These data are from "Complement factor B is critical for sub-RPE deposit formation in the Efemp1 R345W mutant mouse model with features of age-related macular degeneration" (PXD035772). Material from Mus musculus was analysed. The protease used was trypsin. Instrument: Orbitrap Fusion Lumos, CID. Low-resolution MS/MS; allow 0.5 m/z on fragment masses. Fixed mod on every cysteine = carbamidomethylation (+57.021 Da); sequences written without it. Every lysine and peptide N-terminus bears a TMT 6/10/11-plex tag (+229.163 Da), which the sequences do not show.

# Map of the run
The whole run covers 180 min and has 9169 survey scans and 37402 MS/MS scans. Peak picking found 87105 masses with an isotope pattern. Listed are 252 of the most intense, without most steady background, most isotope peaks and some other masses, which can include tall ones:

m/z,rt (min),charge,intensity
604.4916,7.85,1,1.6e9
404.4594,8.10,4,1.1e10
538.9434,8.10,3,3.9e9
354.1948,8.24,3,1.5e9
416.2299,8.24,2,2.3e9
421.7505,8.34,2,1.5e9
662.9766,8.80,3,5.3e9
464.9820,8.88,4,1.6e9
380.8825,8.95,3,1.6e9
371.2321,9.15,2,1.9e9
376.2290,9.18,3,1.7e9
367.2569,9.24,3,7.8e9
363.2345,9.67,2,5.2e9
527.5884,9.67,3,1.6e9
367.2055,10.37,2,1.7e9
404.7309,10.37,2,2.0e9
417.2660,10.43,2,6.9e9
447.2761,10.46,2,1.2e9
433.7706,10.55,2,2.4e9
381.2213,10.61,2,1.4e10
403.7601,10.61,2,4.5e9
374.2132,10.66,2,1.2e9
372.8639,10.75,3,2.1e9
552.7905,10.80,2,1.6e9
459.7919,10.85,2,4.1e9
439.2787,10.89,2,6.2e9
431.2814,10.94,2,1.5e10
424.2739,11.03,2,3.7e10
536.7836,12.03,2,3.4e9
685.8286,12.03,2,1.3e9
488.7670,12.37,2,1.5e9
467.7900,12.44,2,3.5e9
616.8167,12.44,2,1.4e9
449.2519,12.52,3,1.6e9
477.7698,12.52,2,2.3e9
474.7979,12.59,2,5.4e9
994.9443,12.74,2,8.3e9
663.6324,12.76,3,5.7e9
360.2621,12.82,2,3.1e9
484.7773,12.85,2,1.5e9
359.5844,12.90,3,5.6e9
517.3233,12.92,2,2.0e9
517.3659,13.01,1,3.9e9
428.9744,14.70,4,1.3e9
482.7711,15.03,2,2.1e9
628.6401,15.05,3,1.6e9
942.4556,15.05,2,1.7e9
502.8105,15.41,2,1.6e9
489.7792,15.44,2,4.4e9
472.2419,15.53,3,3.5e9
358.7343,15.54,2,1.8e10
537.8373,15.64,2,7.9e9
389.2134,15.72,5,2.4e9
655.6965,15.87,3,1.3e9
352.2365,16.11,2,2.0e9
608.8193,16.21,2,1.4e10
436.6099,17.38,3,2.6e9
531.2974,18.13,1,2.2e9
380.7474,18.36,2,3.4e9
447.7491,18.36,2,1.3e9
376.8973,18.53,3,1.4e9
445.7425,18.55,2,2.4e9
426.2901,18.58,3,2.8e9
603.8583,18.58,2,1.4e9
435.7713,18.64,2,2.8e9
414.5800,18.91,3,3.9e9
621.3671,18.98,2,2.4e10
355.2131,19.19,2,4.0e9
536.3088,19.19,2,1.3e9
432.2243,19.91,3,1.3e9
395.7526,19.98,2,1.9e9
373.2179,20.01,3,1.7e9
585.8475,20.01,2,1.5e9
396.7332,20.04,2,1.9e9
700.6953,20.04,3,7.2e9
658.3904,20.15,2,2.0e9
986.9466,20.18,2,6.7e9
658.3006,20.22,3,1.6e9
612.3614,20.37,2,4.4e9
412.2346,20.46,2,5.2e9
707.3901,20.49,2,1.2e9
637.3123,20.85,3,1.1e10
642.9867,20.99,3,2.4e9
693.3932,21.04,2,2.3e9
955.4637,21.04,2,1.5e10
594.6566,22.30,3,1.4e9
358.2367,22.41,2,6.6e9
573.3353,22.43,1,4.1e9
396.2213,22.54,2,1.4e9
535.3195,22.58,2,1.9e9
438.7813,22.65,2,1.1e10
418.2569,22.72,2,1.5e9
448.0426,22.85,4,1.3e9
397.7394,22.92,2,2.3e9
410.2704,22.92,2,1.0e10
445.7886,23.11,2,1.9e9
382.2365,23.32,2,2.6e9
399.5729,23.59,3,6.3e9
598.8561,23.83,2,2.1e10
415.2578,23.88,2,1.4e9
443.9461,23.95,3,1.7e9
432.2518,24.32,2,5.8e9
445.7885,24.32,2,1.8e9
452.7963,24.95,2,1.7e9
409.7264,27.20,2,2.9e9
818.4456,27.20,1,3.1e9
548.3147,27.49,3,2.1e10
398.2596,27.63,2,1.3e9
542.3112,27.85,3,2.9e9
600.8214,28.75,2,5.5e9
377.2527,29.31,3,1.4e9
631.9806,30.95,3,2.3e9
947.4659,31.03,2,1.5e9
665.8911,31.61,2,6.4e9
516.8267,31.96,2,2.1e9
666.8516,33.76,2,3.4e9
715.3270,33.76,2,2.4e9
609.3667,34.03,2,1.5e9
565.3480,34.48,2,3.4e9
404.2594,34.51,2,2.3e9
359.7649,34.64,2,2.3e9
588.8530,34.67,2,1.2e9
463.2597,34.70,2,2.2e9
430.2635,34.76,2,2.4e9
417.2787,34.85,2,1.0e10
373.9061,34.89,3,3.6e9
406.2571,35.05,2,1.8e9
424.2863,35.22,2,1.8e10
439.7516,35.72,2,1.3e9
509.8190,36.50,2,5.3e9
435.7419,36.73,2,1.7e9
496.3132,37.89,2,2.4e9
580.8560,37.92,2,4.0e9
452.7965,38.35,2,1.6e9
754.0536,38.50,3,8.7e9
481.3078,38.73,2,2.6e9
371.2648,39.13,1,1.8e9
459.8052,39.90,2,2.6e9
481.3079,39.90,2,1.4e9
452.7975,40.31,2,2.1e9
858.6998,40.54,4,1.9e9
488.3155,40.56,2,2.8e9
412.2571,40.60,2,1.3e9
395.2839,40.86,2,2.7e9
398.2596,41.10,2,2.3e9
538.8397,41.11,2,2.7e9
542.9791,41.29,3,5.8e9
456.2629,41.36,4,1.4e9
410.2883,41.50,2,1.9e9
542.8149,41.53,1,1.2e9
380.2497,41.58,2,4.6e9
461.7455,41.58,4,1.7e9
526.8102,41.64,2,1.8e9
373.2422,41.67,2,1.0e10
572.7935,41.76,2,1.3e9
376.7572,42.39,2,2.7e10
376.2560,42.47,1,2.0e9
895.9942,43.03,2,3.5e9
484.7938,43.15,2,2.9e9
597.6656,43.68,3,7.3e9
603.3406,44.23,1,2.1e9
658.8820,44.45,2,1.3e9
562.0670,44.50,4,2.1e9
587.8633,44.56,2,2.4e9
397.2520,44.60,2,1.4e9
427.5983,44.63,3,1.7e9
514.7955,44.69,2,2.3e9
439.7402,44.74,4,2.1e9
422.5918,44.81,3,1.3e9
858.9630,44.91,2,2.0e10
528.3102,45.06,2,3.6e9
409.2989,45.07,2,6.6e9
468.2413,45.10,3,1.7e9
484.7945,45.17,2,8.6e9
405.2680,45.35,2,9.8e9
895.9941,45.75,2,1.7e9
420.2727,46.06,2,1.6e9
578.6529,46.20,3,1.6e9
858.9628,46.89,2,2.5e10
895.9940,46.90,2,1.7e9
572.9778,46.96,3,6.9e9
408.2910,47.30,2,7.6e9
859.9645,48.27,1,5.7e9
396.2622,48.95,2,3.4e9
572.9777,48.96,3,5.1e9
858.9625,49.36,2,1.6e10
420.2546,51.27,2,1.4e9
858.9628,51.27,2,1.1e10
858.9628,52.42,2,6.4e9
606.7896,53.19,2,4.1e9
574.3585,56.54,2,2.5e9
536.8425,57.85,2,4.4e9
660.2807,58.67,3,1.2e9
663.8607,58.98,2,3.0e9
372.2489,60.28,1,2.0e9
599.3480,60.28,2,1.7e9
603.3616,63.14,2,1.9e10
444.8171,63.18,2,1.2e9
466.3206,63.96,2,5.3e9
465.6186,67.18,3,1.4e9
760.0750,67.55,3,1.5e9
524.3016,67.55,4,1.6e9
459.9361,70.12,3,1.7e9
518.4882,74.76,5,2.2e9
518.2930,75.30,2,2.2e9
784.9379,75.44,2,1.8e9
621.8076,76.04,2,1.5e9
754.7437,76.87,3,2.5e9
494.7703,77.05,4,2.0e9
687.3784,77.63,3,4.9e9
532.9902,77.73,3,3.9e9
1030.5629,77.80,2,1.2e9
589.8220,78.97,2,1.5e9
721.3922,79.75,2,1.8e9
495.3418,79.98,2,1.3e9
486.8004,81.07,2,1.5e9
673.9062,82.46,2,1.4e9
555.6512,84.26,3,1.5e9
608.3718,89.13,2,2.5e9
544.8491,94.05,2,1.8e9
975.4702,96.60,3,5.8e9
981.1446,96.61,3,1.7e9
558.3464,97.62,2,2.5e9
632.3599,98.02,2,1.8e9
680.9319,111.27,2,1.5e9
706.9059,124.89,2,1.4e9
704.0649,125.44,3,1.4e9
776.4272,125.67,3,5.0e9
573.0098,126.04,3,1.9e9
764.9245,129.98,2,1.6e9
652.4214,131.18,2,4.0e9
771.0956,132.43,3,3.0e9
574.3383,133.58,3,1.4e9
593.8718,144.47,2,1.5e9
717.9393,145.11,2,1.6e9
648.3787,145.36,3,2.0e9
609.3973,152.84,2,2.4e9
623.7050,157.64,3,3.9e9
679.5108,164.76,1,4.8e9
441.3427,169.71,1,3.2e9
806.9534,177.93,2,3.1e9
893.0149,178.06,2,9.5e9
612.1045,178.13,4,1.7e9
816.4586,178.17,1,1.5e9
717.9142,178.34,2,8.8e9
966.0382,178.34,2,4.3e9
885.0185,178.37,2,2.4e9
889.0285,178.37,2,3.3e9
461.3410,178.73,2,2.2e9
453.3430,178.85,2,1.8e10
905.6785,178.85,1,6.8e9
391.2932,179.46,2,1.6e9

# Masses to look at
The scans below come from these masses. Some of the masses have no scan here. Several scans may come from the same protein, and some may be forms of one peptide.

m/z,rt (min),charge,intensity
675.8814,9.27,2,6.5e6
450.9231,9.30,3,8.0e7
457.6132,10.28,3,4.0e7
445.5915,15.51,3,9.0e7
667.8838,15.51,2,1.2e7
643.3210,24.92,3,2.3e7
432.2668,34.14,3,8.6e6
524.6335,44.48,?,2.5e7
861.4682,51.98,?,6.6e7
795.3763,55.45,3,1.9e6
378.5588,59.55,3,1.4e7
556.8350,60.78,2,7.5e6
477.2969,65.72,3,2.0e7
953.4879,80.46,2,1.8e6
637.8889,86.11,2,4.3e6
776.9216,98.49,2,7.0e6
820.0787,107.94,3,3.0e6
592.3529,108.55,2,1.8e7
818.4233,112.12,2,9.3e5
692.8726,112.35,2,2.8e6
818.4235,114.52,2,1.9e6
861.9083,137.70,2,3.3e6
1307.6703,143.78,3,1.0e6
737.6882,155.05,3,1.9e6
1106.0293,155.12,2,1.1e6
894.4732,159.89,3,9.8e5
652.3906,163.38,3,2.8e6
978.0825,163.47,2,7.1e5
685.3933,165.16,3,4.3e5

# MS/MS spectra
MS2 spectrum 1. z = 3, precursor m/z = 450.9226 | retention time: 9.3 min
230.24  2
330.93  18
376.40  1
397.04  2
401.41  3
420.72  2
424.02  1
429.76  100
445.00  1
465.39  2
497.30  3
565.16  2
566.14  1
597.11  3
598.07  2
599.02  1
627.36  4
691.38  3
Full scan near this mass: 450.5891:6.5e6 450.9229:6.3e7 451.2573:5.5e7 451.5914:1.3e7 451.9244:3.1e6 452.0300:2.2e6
Interpreted peaks: 330.93 (y3(2+)), 401.41 (b5-H2O(2+)), 497.30 (y6(2+)), 691.38 (b4)
Putative peptide: QM[+15.9949]GEQRK - high, 90%

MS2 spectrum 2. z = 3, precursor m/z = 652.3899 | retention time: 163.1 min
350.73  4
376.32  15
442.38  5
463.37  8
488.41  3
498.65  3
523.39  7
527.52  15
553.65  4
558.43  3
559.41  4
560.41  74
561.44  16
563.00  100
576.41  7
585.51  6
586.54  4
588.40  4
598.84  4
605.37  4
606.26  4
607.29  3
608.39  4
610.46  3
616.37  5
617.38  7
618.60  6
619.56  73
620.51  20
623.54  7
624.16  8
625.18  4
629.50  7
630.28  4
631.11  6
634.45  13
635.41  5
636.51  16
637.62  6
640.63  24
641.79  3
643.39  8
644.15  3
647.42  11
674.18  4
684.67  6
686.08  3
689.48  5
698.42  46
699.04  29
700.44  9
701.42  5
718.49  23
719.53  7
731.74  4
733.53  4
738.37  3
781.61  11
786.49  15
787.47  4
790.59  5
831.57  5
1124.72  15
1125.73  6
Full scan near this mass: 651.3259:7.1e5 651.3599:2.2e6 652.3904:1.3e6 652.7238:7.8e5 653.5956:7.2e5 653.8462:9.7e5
Interpreted peaks: 376.32 (y1), 463.37 (y2), 527.52 (b9(2+)), 560.41 (y3), 561.44 (y3 M+1), 563.00 (b10(2+)), 576.41 (b4), 585.51 (y10(2+)), 619.56 (b11(2+)), 647.42 (y4), 698.42 (b13(2+)), 700.44 (y5-H2O), 718.49 (y5), 719.53 (y5 M+1), 781.61 (b15-H2O(2+)), 786.49 (b6), 787.47 (b6 M+1), 790.59 (b15(2+)), 831.57 (y6), 1124.72 (b10), 1125.73 (b10 M+1)
Putative peptide: SGTTPLPLGAIASPSK - very high, 99%

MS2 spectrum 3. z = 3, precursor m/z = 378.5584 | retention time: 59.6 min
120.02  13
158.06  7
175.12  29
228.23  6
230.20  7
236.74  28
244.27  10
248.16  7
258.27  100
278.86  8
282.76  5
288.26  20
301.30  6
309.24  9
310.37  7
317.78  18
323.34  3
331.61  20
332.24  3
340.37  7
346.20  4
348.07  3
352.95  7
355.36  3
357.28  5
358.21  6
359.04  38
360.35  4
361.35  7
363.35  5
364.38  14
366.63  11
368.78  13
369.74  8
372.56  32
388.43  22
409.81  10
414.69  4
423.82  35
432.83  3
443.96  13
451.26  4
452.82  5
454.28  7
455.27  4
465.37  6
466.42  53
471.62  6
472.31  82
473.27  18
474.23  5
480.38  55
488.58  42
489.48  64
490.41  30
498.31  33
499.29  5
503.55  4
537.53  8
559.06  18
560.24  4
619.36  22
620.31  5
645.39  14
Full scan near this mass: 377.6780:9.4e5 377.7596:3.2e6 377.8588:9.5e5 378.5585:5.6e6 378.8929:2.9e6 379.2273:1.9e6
Interpreted peaks: 120.02 (F immonium), 158.06 (y1-NH3), 175.12 (y1), 236.74 (y4(2+)), 258.27 (b2(2+)), 288.26 (y2), 331.61 (b3(2+)), 358.21 (y3-NH3), 372.56 (p-H2O(3+)), 388.43 (y6(2+)), 423.82 (b5(2+)), 472.31 (y4), 473.27 (y4 M+1), 480.38 (b6(2+)), 498.31 (b2-NH3), 499.29 (b2-NH3 M+1), 619.36 (y5), 620.31 (y5 M+1), 645.39 (b3-NH3)
Putative peptide: ERFPSLR - very high, 98%

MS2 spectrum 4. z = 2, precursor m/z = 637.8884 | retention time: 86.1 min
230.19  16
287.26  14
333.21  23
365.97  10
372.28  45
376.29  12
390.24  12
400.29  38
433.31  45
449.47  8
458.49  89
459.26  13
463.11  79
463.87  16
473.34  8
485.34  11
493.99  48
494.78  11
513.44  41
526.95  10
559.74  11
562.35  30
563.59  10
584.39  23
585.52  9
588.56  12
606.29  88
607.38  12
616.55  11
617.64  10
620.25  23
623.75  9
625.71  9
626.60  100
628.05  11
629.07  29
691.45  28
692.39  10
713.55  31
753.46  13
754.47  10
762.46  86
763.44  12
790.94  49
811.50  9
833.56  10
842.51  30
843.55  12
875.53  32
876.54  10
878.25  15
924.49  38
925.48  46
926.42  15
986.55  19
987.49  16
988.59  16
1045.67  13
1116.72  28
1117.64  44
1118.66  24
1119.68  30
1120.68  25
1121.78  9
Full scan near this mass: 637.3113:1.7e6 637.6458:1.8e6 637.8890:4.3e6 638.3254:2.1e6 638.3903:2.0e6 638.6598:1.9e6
Interpreted peaks: 287.26 (b1), 372.28 (a2), 376.29 (y1), 400.29 (b2), 433.31 (y2), 485.34 (a3), 513.44 (b3), 562.35 (y3), 584.39 (b4), 585.52 (b4 M+1), 629.07 (p-H2O(2+)), 691.45 (y4), 692.39 (y4 M+1), 713.55 (b5), 762.46 (y5), 763.44 (y5 M+1), 842.51 (b6), 843.55 (b6 M+1), 875.53 (y6), 876.54 (y6 M+1), 988.59 (y7)
Putative peptide: GLIAEEGK - very high, 99%

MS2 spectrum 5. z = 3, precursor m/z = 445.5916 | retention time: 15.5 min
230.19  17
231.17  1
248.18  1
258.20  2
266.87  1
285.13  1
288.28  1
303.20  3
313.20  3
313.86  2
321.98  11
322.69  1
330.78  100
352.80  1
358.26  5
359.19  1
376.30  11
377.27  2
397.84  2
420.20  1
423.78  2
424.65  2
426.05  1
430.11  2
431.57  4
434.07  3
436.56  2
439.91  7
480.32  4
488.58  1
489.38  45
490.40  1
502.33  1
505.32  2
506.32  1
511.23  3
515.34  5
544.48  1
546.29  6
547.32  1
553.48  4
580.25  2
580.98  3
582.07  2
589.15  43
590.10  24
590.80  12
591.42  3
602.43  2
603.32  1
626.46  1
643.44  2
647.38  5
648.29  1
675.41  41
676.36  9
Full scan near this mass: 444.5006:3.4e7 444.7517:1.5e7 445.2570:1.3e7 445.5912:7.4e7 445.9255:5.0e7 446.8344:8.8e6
Interpreted peaks: 330.78 (y3(2+)), 376.30 (y1), 377.27 (y1 M+1), 489.38 (y6(2+) or b2), 515.34 (y2-NH3), 546.29 (b3), 547.32 (b3 M+1), 675.41 (b4), 676.36 (b4 M+1)
Putative peptide: QMGEQRK - high, 95%

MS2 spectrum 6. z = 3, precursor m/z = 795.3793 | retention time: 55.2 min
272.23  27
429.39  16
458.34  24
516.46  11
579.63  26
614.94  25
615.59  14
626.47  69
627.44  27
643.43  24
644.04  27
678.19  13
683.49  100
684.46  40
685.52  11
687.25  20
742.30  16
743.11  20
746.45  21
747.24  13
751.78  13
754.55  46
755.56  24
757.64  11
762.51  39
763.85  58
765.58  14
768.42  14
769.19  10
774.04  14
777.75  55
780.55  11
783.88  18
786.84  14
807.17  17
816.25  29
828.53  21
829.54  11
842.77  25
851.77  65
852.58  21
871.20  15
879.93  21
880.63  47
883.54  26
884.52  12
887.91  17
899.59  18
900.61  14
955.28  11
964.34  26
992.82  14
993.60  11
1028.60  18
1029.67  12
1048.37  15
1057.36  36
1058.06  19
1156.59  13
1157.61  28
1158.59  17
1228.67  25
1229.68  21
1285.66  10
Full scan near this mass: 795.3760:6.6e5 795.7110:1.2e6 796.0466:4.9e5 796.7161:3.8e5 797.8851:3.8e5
Interpreted peaks: 272.23 (y2), 429.39 (b3), 458.34 (y4), 516.46 (b4), 626.47 (y6), 627.44 (y6 M+1), 643.43 (b13(2+)), 683.49 (y7), 684.46 (y7 M+1), 687.25 (b14(2+)), 751.78 (b15(2+)), 754.55 (y8), 755.56 (y8 M+1), 757.64 (b7), 807.17 (b16-H2O(2+)), 816.25 (b16(2+)), 828.53 (b8), 829.54 (b8 M+1), 851.77 (b17(2+)), 871.20 (b18-H2O(2+)), 879.93 (b18(2+)), 883.54 (y9), 884.52 (y9 M+1), 899.59 (b9), 955.28 (b20-H2O(2+)), 964.34 (b20(2+)), 992.82 (b21(2+)), 1028.60 (b10), 1029.67 (b10 M+1), 1057.36 (b22(2+)), 1156.59 (y12), 1157.61 (b11), 1158.59 (b11 M+1), 1228.67 (b12), 1229.68 (b12 M+1), 1285.66 (b13)
Putative peptide: GAASGPSAAEEAGSEEAGPAGEPR - very high, 99%

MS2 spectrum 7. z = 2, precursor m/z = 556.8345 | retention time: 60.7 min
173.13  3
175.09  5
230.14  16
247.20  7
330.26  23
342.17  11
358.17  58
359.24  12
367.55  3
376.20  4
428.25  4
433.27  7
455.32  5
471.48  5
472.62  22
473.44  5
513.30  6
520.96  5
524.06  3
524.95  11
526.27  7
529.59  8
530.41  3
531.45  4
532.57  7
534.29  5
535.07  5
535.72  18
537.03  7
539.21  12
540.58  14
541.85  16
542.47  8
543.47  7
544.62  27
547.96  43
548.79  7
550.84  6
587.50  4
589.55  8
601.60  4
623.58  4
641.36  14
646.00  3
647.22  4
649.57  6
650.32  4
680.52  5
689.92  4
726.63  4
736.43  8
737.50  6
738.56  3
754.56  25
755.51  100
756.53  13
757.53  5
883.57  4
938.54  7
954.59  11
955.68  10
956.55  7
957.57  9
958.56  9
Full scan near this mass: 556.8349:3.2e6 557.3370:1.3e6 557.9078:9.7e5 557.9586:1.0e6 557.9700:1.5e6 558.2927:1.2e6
Interpreted peaks: 175.09 (y1), 330.26 (a1), 342.17 (y3-NH3), 358.17 (b1), 526.27 (a3), 547.96 (p-H2O(2+)), 641.36 (b4), 736.43 (b5-H2O), 754.56 (b5), 755.51 (y7), 756.53 (y7 M+1), 938.54 (b7)
Putative peptide: QPVSLPSR - high, 95%

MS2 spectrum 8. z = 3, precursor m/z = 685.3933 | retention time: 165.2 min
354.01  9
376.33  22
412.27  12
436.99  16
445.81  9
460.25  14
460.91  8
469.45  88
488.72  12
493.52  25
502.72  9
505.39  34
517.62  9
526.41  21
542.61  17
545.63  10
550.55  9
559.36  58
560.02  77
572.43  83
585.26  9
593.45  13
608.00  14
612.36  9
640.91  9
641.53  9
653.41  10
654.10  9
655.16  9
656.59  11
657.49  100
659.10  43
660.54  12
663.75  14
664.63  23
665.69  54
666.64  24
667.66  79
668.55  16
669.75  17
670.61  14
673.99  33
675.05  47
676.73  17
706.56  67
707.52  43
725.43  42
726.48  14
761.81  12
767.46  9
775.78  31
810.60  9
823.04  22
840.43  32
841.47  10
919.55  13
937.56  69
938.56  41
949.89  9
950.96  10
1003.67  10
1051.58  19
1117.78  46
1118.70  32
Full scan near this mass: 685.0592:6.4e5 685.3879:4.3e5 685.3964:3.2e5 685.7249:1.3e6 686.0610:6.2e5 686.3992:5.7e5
Interpreted peaks: 354.01 (b4(2+)), 376.33 (y1), 445.81 (b6(2+)), 469.45 (y6(2+)), 493.52 (b7-H2O(2+)), 502.72 (b7(2+)), 505.39 (y2), 526.41 (y7(2+)), 550.55 (b8-H2O(2+)), 559.36 (b8(2+)), 593.45 (b3), 608.00 (b9(2+)), 656.59 (b10-H2O(2+)), 665.69 (b10(2+)), 675.05 (y10(2+)), 706.56 (b4), 725.43 (y4), 726.48 (y4 M+1), 775.78 (b12(2+)), 840.43 (y5), 841.47 (y5 M+1), 919.55 (y6-H2O), 937.56 (y6), 938.56 (y6 M+1), 1003.67 (b7), 1051.58 (y7), 1117.78 (b8), 1118.70 (b8 M+1)
Putative peptide: IHILPSLNPDGYEK - very high, 99%

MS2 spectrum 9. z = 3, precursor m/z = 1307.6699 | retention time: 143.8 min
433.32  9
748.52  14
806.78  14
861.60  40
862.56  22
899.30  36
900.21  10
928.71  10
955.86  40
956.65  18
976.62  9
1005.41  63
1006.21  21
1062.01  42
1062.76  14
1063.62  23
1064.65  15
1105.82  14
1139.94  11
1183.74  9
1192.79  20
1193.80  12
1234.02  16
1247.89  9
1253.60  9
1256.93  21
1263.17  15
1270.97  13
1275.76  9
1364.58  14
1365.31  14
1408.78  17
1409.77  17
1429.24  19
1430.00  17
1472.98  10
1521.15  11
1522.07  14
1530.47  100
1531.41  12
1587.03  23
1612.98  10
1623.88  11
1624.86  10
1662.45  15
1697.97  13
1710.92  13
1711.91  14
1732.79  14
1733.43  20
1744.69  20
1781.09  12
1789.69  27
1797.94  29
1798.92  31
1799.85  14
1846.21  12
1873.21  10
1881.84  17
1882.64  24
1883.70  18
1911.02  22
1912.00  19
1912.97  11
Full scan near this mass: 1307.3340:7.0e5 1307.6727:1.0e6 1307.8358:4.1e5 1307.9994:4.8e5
Interpreted peaks: 433.32 (y2), 748.52 (y5), 806.78 (b14(2+)), 861.60 (y6), 862.56 (y6 M+1), 899.30 (b16(2+)), 928.71 (b7), 955.86 (b17(2+)), 976.62 (y7), 1005.41 (b18(2+)), 1062.01 (b19(2+)), 1062.76 (y18(2+)), 1063.62 (y8), 1064.65 (y8 M+1), 1139.94 (b21-H2O(2+) or b9), 1247.89 (b23-H2O(2+)), 1256.93 (b23(2+)), 1263.17 (y22(2+)), 1408.78 (y11), 1409.77 (y11 M+1), 1429.24 (b26(2+)), 1472.98 (b27(2+)), 1530.47 (b28(2+)), 1587.03 (b29(2+)), 1624.86 (y13), 1711.91 (y14), 1732.79 (y32(2+)), 1744.69 (b32(2+)), 1789.69 (y33(2+)), 1798.92 (y15), 1799.85 (y15 M+1), 1912.00 (y16), 1912.97 (y16 M+1)
Putative peptide: LIAASSRPNQAGSEGQLVLSSSQ[+0.9840]SEESDLGEEGK via the M+1 peak - high, 85%

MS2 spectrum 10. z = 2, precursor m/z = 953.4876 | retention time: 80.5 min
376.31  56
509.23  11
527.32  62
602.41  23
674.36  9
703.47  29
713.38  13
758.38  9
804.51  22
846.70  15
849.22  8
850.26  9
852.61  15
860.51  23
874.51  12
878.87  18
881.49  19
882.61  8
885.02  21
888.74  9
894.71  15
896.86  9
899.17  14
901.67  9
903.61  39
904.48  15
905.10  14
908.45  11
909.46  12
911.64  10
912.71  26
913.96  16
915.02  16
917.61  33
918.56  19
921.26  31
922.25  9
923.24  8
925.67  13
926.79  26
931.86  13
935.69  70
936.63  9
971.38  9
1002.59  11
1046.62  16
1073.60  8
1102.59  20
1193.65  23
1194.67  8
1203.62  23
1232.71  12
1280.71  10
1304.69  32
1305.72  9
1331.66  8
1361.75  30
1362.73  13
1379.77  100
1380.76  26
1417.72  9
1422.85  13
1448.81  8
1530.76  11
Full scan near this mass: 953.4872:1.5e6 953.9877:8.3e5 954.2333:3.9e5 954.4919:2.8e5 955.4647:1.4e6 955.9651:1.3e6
Interpreted peaks: 376.31 (y1), 527.32 (b3-H2O), 674.36 (b4), 874.51 (b6), 1002.59 (b7), 1073.60 (b8), 1232.71 (y9), 1331.66 (b10), 1361.75 (y10), 1362.73 (y10 M+1), 1530.76 (b12)
Putative peptide: DVTEAEQAEEQAK - high, 90%

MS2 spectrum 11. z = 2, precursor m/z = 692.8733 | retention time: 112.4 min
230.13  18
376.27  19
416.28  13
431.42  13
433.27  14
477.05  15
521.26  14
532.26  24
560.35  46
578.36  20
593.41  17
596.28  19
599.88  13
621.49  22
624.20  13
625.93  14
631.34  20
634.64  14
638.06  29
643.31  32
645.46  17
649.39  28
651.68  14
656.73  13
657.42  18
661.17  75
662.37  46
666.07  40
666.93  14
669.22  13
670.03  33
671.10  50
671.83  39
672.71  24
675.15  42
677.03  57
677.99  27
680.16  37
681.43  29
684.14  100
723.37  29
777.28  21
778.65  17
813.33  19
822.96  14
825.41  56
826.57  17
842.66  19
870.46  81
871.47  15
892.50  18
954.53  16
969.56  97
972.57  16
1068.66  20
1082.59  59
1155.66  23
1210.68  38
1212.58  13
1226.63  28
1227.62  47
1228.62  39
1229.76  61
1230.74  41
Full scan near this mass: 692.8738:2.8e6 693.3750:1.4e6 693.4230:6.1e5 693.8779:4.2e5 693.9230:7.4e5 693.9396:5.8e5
Interpreted peaks: 416.28 (y3), 431.42 (b2), 532.26 (a3), 560.35 (b3), 684.14 (p-H2O(2+)), 723.37 (b4), 825.41 (y6), 826.57 (y6 M+1), 870.46 (b5), 871.47 (b5 M+1), 954.53 (y7), 969.56 (b6), 1068.66 (y8), 1082.59 (b7), 1210.68 (b8)
Putative peptide: SNEYFVLQR - very high, 99%

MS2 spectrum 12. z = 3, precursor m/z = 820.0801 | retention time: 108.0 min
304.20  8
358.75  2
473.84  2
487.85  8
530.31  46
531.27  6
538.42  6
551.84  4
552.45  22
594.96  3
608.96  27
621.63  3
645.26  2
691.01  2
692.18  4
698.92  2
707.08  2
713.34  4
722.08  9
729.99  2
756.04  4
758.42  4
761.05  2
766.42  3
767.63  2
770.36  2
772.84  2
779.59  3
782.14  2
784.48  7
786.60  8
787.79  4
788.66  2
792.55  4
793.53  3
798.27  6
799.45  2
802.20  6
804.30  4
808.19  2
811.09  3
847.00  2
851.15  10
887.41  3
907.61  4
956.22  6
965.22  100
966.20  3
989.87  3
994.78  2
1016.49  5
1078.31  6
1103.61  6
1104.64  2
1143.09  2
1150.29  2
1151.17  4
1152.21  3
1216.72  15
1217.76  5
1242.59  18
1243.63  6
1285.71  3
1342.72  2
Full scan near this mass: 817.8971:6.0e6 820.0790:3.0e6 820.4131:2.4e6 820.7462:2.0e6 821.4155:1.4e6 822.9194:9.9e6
Interpreted peaks: 304.20 (y2), 358.75 (b2(2+)), 487.85 (b4(2+)), 530.31 (y4), 531.27 (y4 M+1), 552.45 (b5(2+)), 608.96 (b6(2+)), 722.08 (b8(2+)), 758.42 (y6), 786.60 (b9(2+)), 851.15 (b10(2+)), 887.41 (y7), 907.61 (b11(2+)), 965.22 (b12(2+)), 1016.49 (y8), 1078.31 (b14(2+)), 1103.61 (b5), 1104.64 (b5 M+1), 1216.72 (b6), 1217.76 (b6 M+1), 1242.59 (y10), 1243.63 (y10 M+1)
Putative peptide: KEEEELPEEELDPEER - very high, 99%

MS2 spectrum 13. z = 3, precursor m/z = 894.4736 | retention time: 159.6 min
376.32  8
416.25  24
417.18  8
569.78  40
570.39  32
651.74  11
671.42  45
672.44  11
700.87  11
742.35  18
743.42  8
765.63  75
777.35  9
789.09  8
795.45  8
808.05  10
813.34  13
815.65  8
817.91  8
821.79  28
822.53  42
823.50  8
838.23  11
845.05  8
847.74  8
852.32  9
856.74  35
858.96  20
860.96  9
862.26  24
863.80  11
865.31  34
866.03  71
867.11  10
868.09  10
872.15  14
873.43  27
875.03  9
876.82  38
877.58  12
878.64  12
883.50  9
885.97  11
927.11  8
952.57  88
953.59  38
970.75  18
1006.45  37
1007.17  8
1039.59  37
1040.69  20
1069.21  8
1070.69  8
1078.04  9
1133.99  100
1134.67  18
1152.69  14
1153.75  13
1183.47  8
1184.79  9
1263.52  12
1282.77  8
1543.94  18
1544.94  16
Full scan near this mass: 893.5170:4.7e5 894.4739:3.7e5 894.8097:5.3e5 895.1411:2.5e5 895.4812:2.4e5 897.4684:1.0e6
Interpreted peaks: 416.25 (b2), 417.18 (b2 M+1), 569.78 (b9(2+)), 570.39 (b4), 671.42 (y6), 672.44 (y6 M+1), 700.87 (b11(2+)), 742.35 (y7), 743.42 (y7 M+1), 765.63 (b12(2+)), 856.74 (b14-H2O(2+)), 865.31 (b14(2+)), 952.57 (y9), 953.59 (y9 M+1), 970.75 (b16(2+)), 1006.45 (b17(2+)), 1039.59 (y10), 1040.69 (y10 M+1), 1133.99 (y21(2+)), 1134.67 (y11-H2O), 1152.69 (y11), 1543.94 (y14), 1544.94 (y14 M+1)
Putative peptide: ADGPRPSLDYVELSPLAPSSPQR - very high, 99%

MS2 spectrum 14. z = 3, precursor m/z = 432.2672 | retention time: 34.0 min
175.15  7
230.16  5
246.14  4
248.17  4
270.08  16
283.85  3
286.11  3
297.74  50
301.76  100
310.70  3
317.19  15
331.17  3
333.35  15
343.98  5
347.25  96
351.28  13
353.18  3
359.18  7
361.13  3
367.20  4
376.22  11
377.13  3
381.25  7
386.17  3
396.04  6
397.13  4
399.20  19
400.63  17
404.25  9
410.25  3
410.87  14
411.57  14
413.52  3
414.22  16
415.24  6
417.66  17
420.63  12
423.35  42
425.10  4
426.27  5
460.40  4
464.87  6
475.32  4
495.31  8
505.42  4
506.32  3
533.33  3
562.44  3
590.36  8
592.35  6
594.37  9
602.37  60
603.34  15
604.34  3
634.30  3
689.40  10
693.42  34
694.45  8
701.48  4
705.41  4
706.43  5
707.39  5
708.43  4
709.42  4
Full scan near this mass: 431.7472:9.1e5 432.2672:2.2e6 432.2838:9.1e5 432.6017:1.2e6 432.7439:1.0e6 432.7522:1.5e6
Interpreted peaks: 297.74 (b3(2+)), 301.76 (y3(2+)), 347.25 (b4(2+)), 351.28 (y4(2+)), 376.22 (y1), 377.13 (y1 M+1), 400.63 (y5(2+)), 495.31 (b2), 594.37 (b3), 602.37 (y3), 603.34 (y3 M+1), 693.42 (b4), 694.45 (b4 M+1), 701.48 (y4)
Putative peptide: QHVVPEK - high, 95%

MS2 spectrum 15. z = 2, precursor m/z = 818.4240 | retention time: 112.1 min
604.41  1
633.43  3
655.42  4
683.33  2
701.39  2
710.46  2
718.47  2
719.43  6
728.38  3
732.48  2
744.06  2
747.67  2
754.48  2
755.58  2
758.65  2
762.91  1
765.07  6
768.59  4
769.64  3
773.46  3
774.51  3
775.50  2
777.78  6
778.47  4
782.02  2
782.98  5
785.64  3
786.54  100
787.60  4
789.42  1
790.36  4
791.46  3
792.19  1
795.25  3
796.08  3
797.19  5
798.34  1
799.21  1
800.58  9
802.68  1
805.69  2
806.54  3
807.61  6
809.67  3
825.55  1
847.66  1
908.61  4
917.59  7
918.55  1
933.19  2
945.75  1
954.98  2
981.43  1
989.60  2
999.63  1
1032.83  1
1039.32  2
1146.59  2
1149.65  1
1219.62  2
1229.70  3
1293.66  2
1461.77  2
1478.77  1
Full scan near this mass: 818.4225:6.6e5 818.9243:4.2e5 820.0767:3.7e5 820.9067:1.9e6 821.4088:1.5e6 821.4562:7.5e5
Interpreted peaks: 719.43 (b4), 917.59 (y7), 918.55 (y7 M+1), 1219.62 (b8), 1461.77 (b10)
Putative peptide: IM[+15.9949]NDQQMLLER - high, 90%

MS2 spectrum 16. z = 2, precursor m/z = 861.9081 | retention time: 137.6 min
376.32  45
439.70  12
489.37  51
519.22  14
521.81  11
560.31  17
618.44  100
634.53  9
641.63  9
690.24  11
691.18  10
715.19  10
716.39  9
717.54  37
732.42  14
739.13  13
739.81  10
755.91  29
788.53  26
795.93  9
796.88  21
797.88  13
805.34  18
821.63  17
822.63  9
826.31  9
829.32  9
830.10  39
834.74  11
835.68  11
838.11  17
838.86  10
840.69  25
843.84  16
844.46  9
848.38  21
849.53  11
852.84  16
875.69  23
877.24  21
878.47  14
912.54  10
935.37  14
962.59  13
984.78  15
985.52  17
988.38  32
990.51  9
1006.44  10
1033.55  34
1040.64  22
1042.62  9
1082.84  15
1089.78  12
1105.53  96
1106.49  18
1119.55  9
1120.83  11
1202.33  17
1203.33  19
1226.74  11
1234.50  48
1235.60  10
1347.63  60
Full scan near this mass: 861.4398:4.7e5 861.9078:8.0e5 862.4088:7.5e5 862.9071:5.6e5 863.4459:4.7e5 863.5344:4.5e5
Interpreted peaks: -
Putative peptide: none found

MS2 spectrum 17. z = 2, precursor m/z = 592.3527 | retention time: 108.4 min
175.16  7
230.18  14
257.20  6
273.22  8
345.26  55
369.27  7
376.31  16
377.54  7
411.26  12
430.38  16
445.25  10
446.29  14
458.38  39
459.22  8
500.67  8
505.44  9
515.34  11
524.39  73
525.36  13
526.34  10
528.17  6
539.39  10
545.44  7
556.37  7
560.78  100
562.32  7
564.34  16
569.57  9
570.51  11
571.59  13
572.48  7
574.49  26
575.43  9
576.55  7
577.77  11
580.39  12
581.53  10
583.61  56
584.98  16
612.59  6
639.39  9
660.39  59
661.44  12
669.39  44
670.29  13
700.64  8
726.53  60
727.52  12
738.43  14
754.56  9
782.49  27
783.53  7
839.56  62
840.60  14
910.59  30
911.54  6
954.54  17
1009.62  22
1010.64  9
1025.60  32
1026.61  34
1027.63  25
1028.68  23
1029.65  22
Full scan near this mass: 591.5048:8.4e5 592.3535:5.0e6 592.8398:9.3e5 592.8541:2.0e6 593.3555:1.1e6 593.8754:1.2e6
Interpreted peaks: 175.16 (y1), 257.20 (y2-NH3), 345.26 (b1), 430.38 (a2), 458.38 (b2), 459.22 (b2 M+1), 515.34 (y4), 583.61 (p-H2O(2+)), 669.39 (b4), 670.29 (b4 M+1), 726.53 (y6), 727.52 (y6 M+1), 782.49 (b5), 783.53 (b5 M+1), 839.56 (y7), 840.60 (y7 M+1), 910.59 (b6), 911.54 (b6 M+1), 1009.62 (b7), 1010.64 (b7 M+1)
Putative peptide: DLPNIQVR - very high, 99%

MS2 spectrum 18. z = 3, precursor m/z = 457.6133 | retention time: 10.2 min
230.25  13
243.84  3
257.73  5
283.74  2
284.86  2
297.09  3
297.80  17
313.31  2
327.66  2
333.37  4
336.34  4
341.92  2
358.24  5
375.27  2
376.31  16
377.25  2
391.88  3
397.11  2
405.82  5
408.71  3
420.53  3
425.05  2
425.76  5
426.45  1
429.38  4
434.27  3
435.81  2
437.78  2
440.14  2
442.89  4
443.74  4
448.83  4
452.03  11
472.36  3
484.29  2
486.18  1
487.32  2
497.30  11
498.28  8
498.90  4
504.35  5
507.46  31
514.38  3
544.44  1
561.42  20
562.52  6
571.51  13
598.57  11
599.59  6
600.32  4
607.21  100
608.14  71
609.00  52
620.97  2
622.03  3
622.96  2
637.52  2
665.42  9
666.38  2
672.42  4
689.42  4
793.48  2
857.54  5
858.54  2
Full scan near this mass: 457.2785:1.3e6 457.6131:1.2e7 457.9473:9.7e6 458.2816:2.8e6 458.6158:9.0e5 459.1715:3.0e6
Interpreted peaks: 257.73 (b2(2+)), 341.92 (b4(2+)), 358.24 (b1), 376.31 (y1), 377.25 (y1 M+1), 405.82 (b5(2+)), 429.38 (y6(2+)), 434.27 (b6(2+)), 452.03 (p-H2O(3+)), 487.32 (y2-NH3), 497.30 (b2-NH3), 504.35 (y2), 507.46 (y7(2+)), 514.38 (b2), 561.42 (y3), 562.52 (y3 M+1), 665.42 (b4-NH3), 666.38 (b4-NH3 M+1), 689.42 (y4), 857.54 (y6), 858.54 (y6 M+1)
Putative peptide: QRPAQGQK - very high, 99%

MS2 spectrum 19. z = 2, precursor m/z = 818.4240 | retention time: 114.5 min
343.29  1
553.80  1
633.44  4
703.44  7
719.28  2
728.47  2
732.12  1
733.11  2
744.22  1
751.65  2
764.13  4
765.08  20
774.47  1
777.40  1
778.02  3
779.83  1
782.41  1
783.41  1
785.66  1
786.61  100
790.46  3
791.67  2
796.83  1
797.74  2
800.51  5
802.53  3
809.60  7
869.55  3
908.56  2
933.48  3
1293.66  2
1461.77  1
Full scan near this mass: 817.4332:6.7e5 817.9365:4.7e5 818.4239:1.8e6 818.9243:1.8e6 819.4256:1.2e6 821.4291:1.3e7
Interpreted peaks: 703.44 (b4), 809.60 (p-H2O(2+)), 933.48 (y7), 1461.77 (b10)
Putative peptide: IMNDQQM[+15.9949]LLER - high, 90%

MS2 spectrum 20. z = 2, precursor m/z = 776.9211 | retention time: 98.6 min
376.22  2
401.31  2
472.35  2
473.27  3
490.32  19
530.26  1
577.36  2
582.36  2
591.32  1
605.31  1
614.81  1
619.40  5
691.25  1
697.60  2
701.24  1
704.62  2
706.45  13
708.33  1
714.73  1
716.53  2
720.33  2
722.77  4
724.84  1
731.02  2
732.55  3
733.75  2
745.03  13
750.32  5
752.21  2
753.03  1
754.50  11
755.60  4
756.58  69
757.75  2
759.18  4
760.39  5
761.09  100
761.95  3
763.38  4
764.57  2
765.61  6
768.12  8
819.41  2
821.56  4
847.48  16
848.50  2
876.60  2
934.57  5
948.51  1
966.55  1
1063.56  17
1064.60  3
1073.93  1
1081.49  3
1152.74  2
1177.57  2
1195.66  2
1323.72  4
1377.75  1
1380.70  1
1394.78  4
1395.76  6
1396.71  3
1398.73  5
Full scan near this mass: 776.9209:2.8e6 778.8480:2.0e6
Interpreted peaks: 473.27 (y2-NH3), 490.32 (y2), 619.40 (b4), 706.45 (y4), 732.55 (b5), 733.75 (b5 M+1), 768.12 (p-H2O(2+)), 821.56 (y5), 847.48 (b6), 848.50 (b6 M+1), 934.57 (y6), 948.51 (b7), 1063.56 (b8), 1081.49 (y7), 1152.74 (y8)
Putative peptide: GNAFLDTDNK - very high, 99%

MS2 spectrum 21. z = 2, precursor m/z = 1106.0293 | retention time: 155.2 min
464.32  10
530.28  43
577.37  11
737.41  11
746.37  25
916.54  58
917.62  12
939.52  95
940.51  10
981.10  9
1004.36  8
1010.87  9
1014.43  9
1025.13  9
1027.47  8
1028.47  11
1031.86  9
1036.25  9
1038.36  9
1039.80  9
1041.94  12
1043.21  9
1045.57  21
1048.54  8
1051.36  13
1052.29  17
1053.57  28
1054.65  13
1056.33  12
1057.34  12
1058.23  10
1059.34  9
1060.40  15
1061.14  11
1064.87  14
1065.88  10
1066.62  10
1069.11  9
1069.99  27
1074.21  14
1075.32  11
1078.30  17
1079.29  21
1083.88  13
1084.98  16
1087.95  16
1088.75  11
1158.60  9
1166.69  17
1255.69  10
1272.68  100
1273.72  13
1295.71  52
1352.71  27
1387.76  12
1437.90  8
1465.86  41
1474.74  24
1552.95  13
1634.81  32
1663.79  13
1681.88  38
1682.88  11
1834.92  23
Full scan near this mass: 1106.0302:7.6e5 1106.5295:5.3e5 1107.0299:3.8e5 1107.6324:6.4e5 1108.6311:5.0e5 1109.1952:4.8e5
Interpreted peaks: 464.32 (b2), 530.28 (y5), 577.37 (b3), 737.41 (b4), 746.37 (y7), 916.54 (y9), 917.62 (y9 M+1), 939.52 (b6), 940.51 (b6 M+1), 1045.57 (y10), 1053.57 (b7), 1054.65 (b7 M+1), 1158.60 (y11), 1166.69 (b8), 1255.69 (y12-NH3), 1272.68 (y12), 1273.72 (y12 M+1), 1295.71 (b9), 1352.71 (b10), 1387.76 (y13), 1465.86 (b11), 1474.74 (y14), 1552.95 (b12), 1634.81 (y15), 1663.79 (b13-H2O), 1681.88 (b13), 1682.88 (b13 M+1), 1834.92 (y17)
Putative peptide: FSLCSDNLEGISEGPSNR - very high, 98%

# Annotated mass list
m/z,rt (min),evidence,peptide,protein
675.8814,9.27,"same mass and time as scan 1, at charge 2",QM[+15.9949]GEQRK,Pnp
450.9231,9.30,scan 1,QM[+15.9949]GEQRK,Pnp
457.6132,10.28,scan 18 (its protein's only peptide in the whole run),QRPAQGQK,Tulp1 (rests on one peptide)
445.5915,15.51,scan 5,QMGEQRK,Pnp
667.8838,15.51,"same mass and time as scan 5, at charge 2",QMGEQRK,Pnp
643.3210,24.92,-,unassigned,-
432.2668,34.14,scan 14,QHVVPEK,Plxnb1
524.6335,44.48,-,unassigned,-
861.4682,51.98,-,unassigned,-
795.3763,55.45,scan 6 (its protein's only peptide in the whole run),GAASGPSAAEEAGSEEAGPAGEPR,Hcn2 (rests on one peptide)
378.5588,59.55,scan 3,ERFPSLR,Kng2
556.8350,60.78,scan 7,QPVSLPSR,Cpxm2
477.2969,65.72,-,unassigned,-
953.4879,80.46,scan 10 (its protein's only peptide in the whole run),DVTEAEQAEEQAK,Tbl3 (rests on one peptide)
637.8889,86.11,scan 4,GLIAEEGK,Tbc1d8b
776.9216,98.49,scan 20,GNAFLDTDNK,Kng2
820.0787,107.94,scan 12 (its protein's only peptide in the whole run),KEEEELPEEELDPEER,Arid4a (rests on one peptide)
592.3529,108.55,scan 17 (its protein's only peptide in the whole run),DLPNIQVR,Dnmt1 (rests on one peptide)
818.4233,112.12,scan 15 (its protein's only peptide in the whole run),IM[+15.9949]NDQQMLLER,Naalad2 (rests on one peptide)
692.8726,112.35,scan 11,SNEYFVLQR,Tbc1d8b
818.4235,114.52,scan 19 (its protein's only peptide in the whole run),IMNDQQM[+15.9949]LLER,Naalad2 (rests on one peptide)
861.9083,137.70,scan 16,unassigned,-
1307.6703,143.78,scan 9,LIAASSRPNQAGSEGQLVLSSSQ[+0.9840]SEESDLGEEGK via the M+1 peak,Appl1
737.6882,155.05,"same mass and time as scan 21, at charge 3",FSLCSDNLEGISEGPSNR,Gapvd1
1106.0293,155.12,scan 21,FSLCSDNLEGISEGPSNR,Gapvd1
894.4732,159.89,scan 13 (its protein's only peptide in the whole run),ADGPRPSLDYVELSPLAPSSPQR,Triobp (rests on one peptide)
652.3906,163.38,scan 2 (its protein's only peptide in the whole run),SGTTPLPLGAIASPSK,Znf385b (rests on one peptide)
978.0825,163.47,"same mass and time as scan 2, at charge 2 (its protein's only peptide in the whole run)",SGTTPLPLGAIASPSK,Znf385b (rests on one peptide)
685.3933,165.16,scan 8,IHILPSLNPDGYEK,Cpxm2

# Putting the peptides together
- Scans 3 and 20: 2 peptides of HMW kininogen-II (Kng2, Q6S9I3). These scans cover residues 208-214 and 230-239 of its 644 residues.
- Scans 4 and 11: 2 peptides of TBC1 domain family member 8B (Tbc1d8b, A3KGB4). These scans cover residues 22-30 and 121-128 of its 1114 residues.
- Scans 7 and 8: 2 peptides of Inactive carboxypeptidase-like protein X2 (Cpxm2, Q9D2L5). These scans cover residues 424-437 and 744-751 of its 764 residues.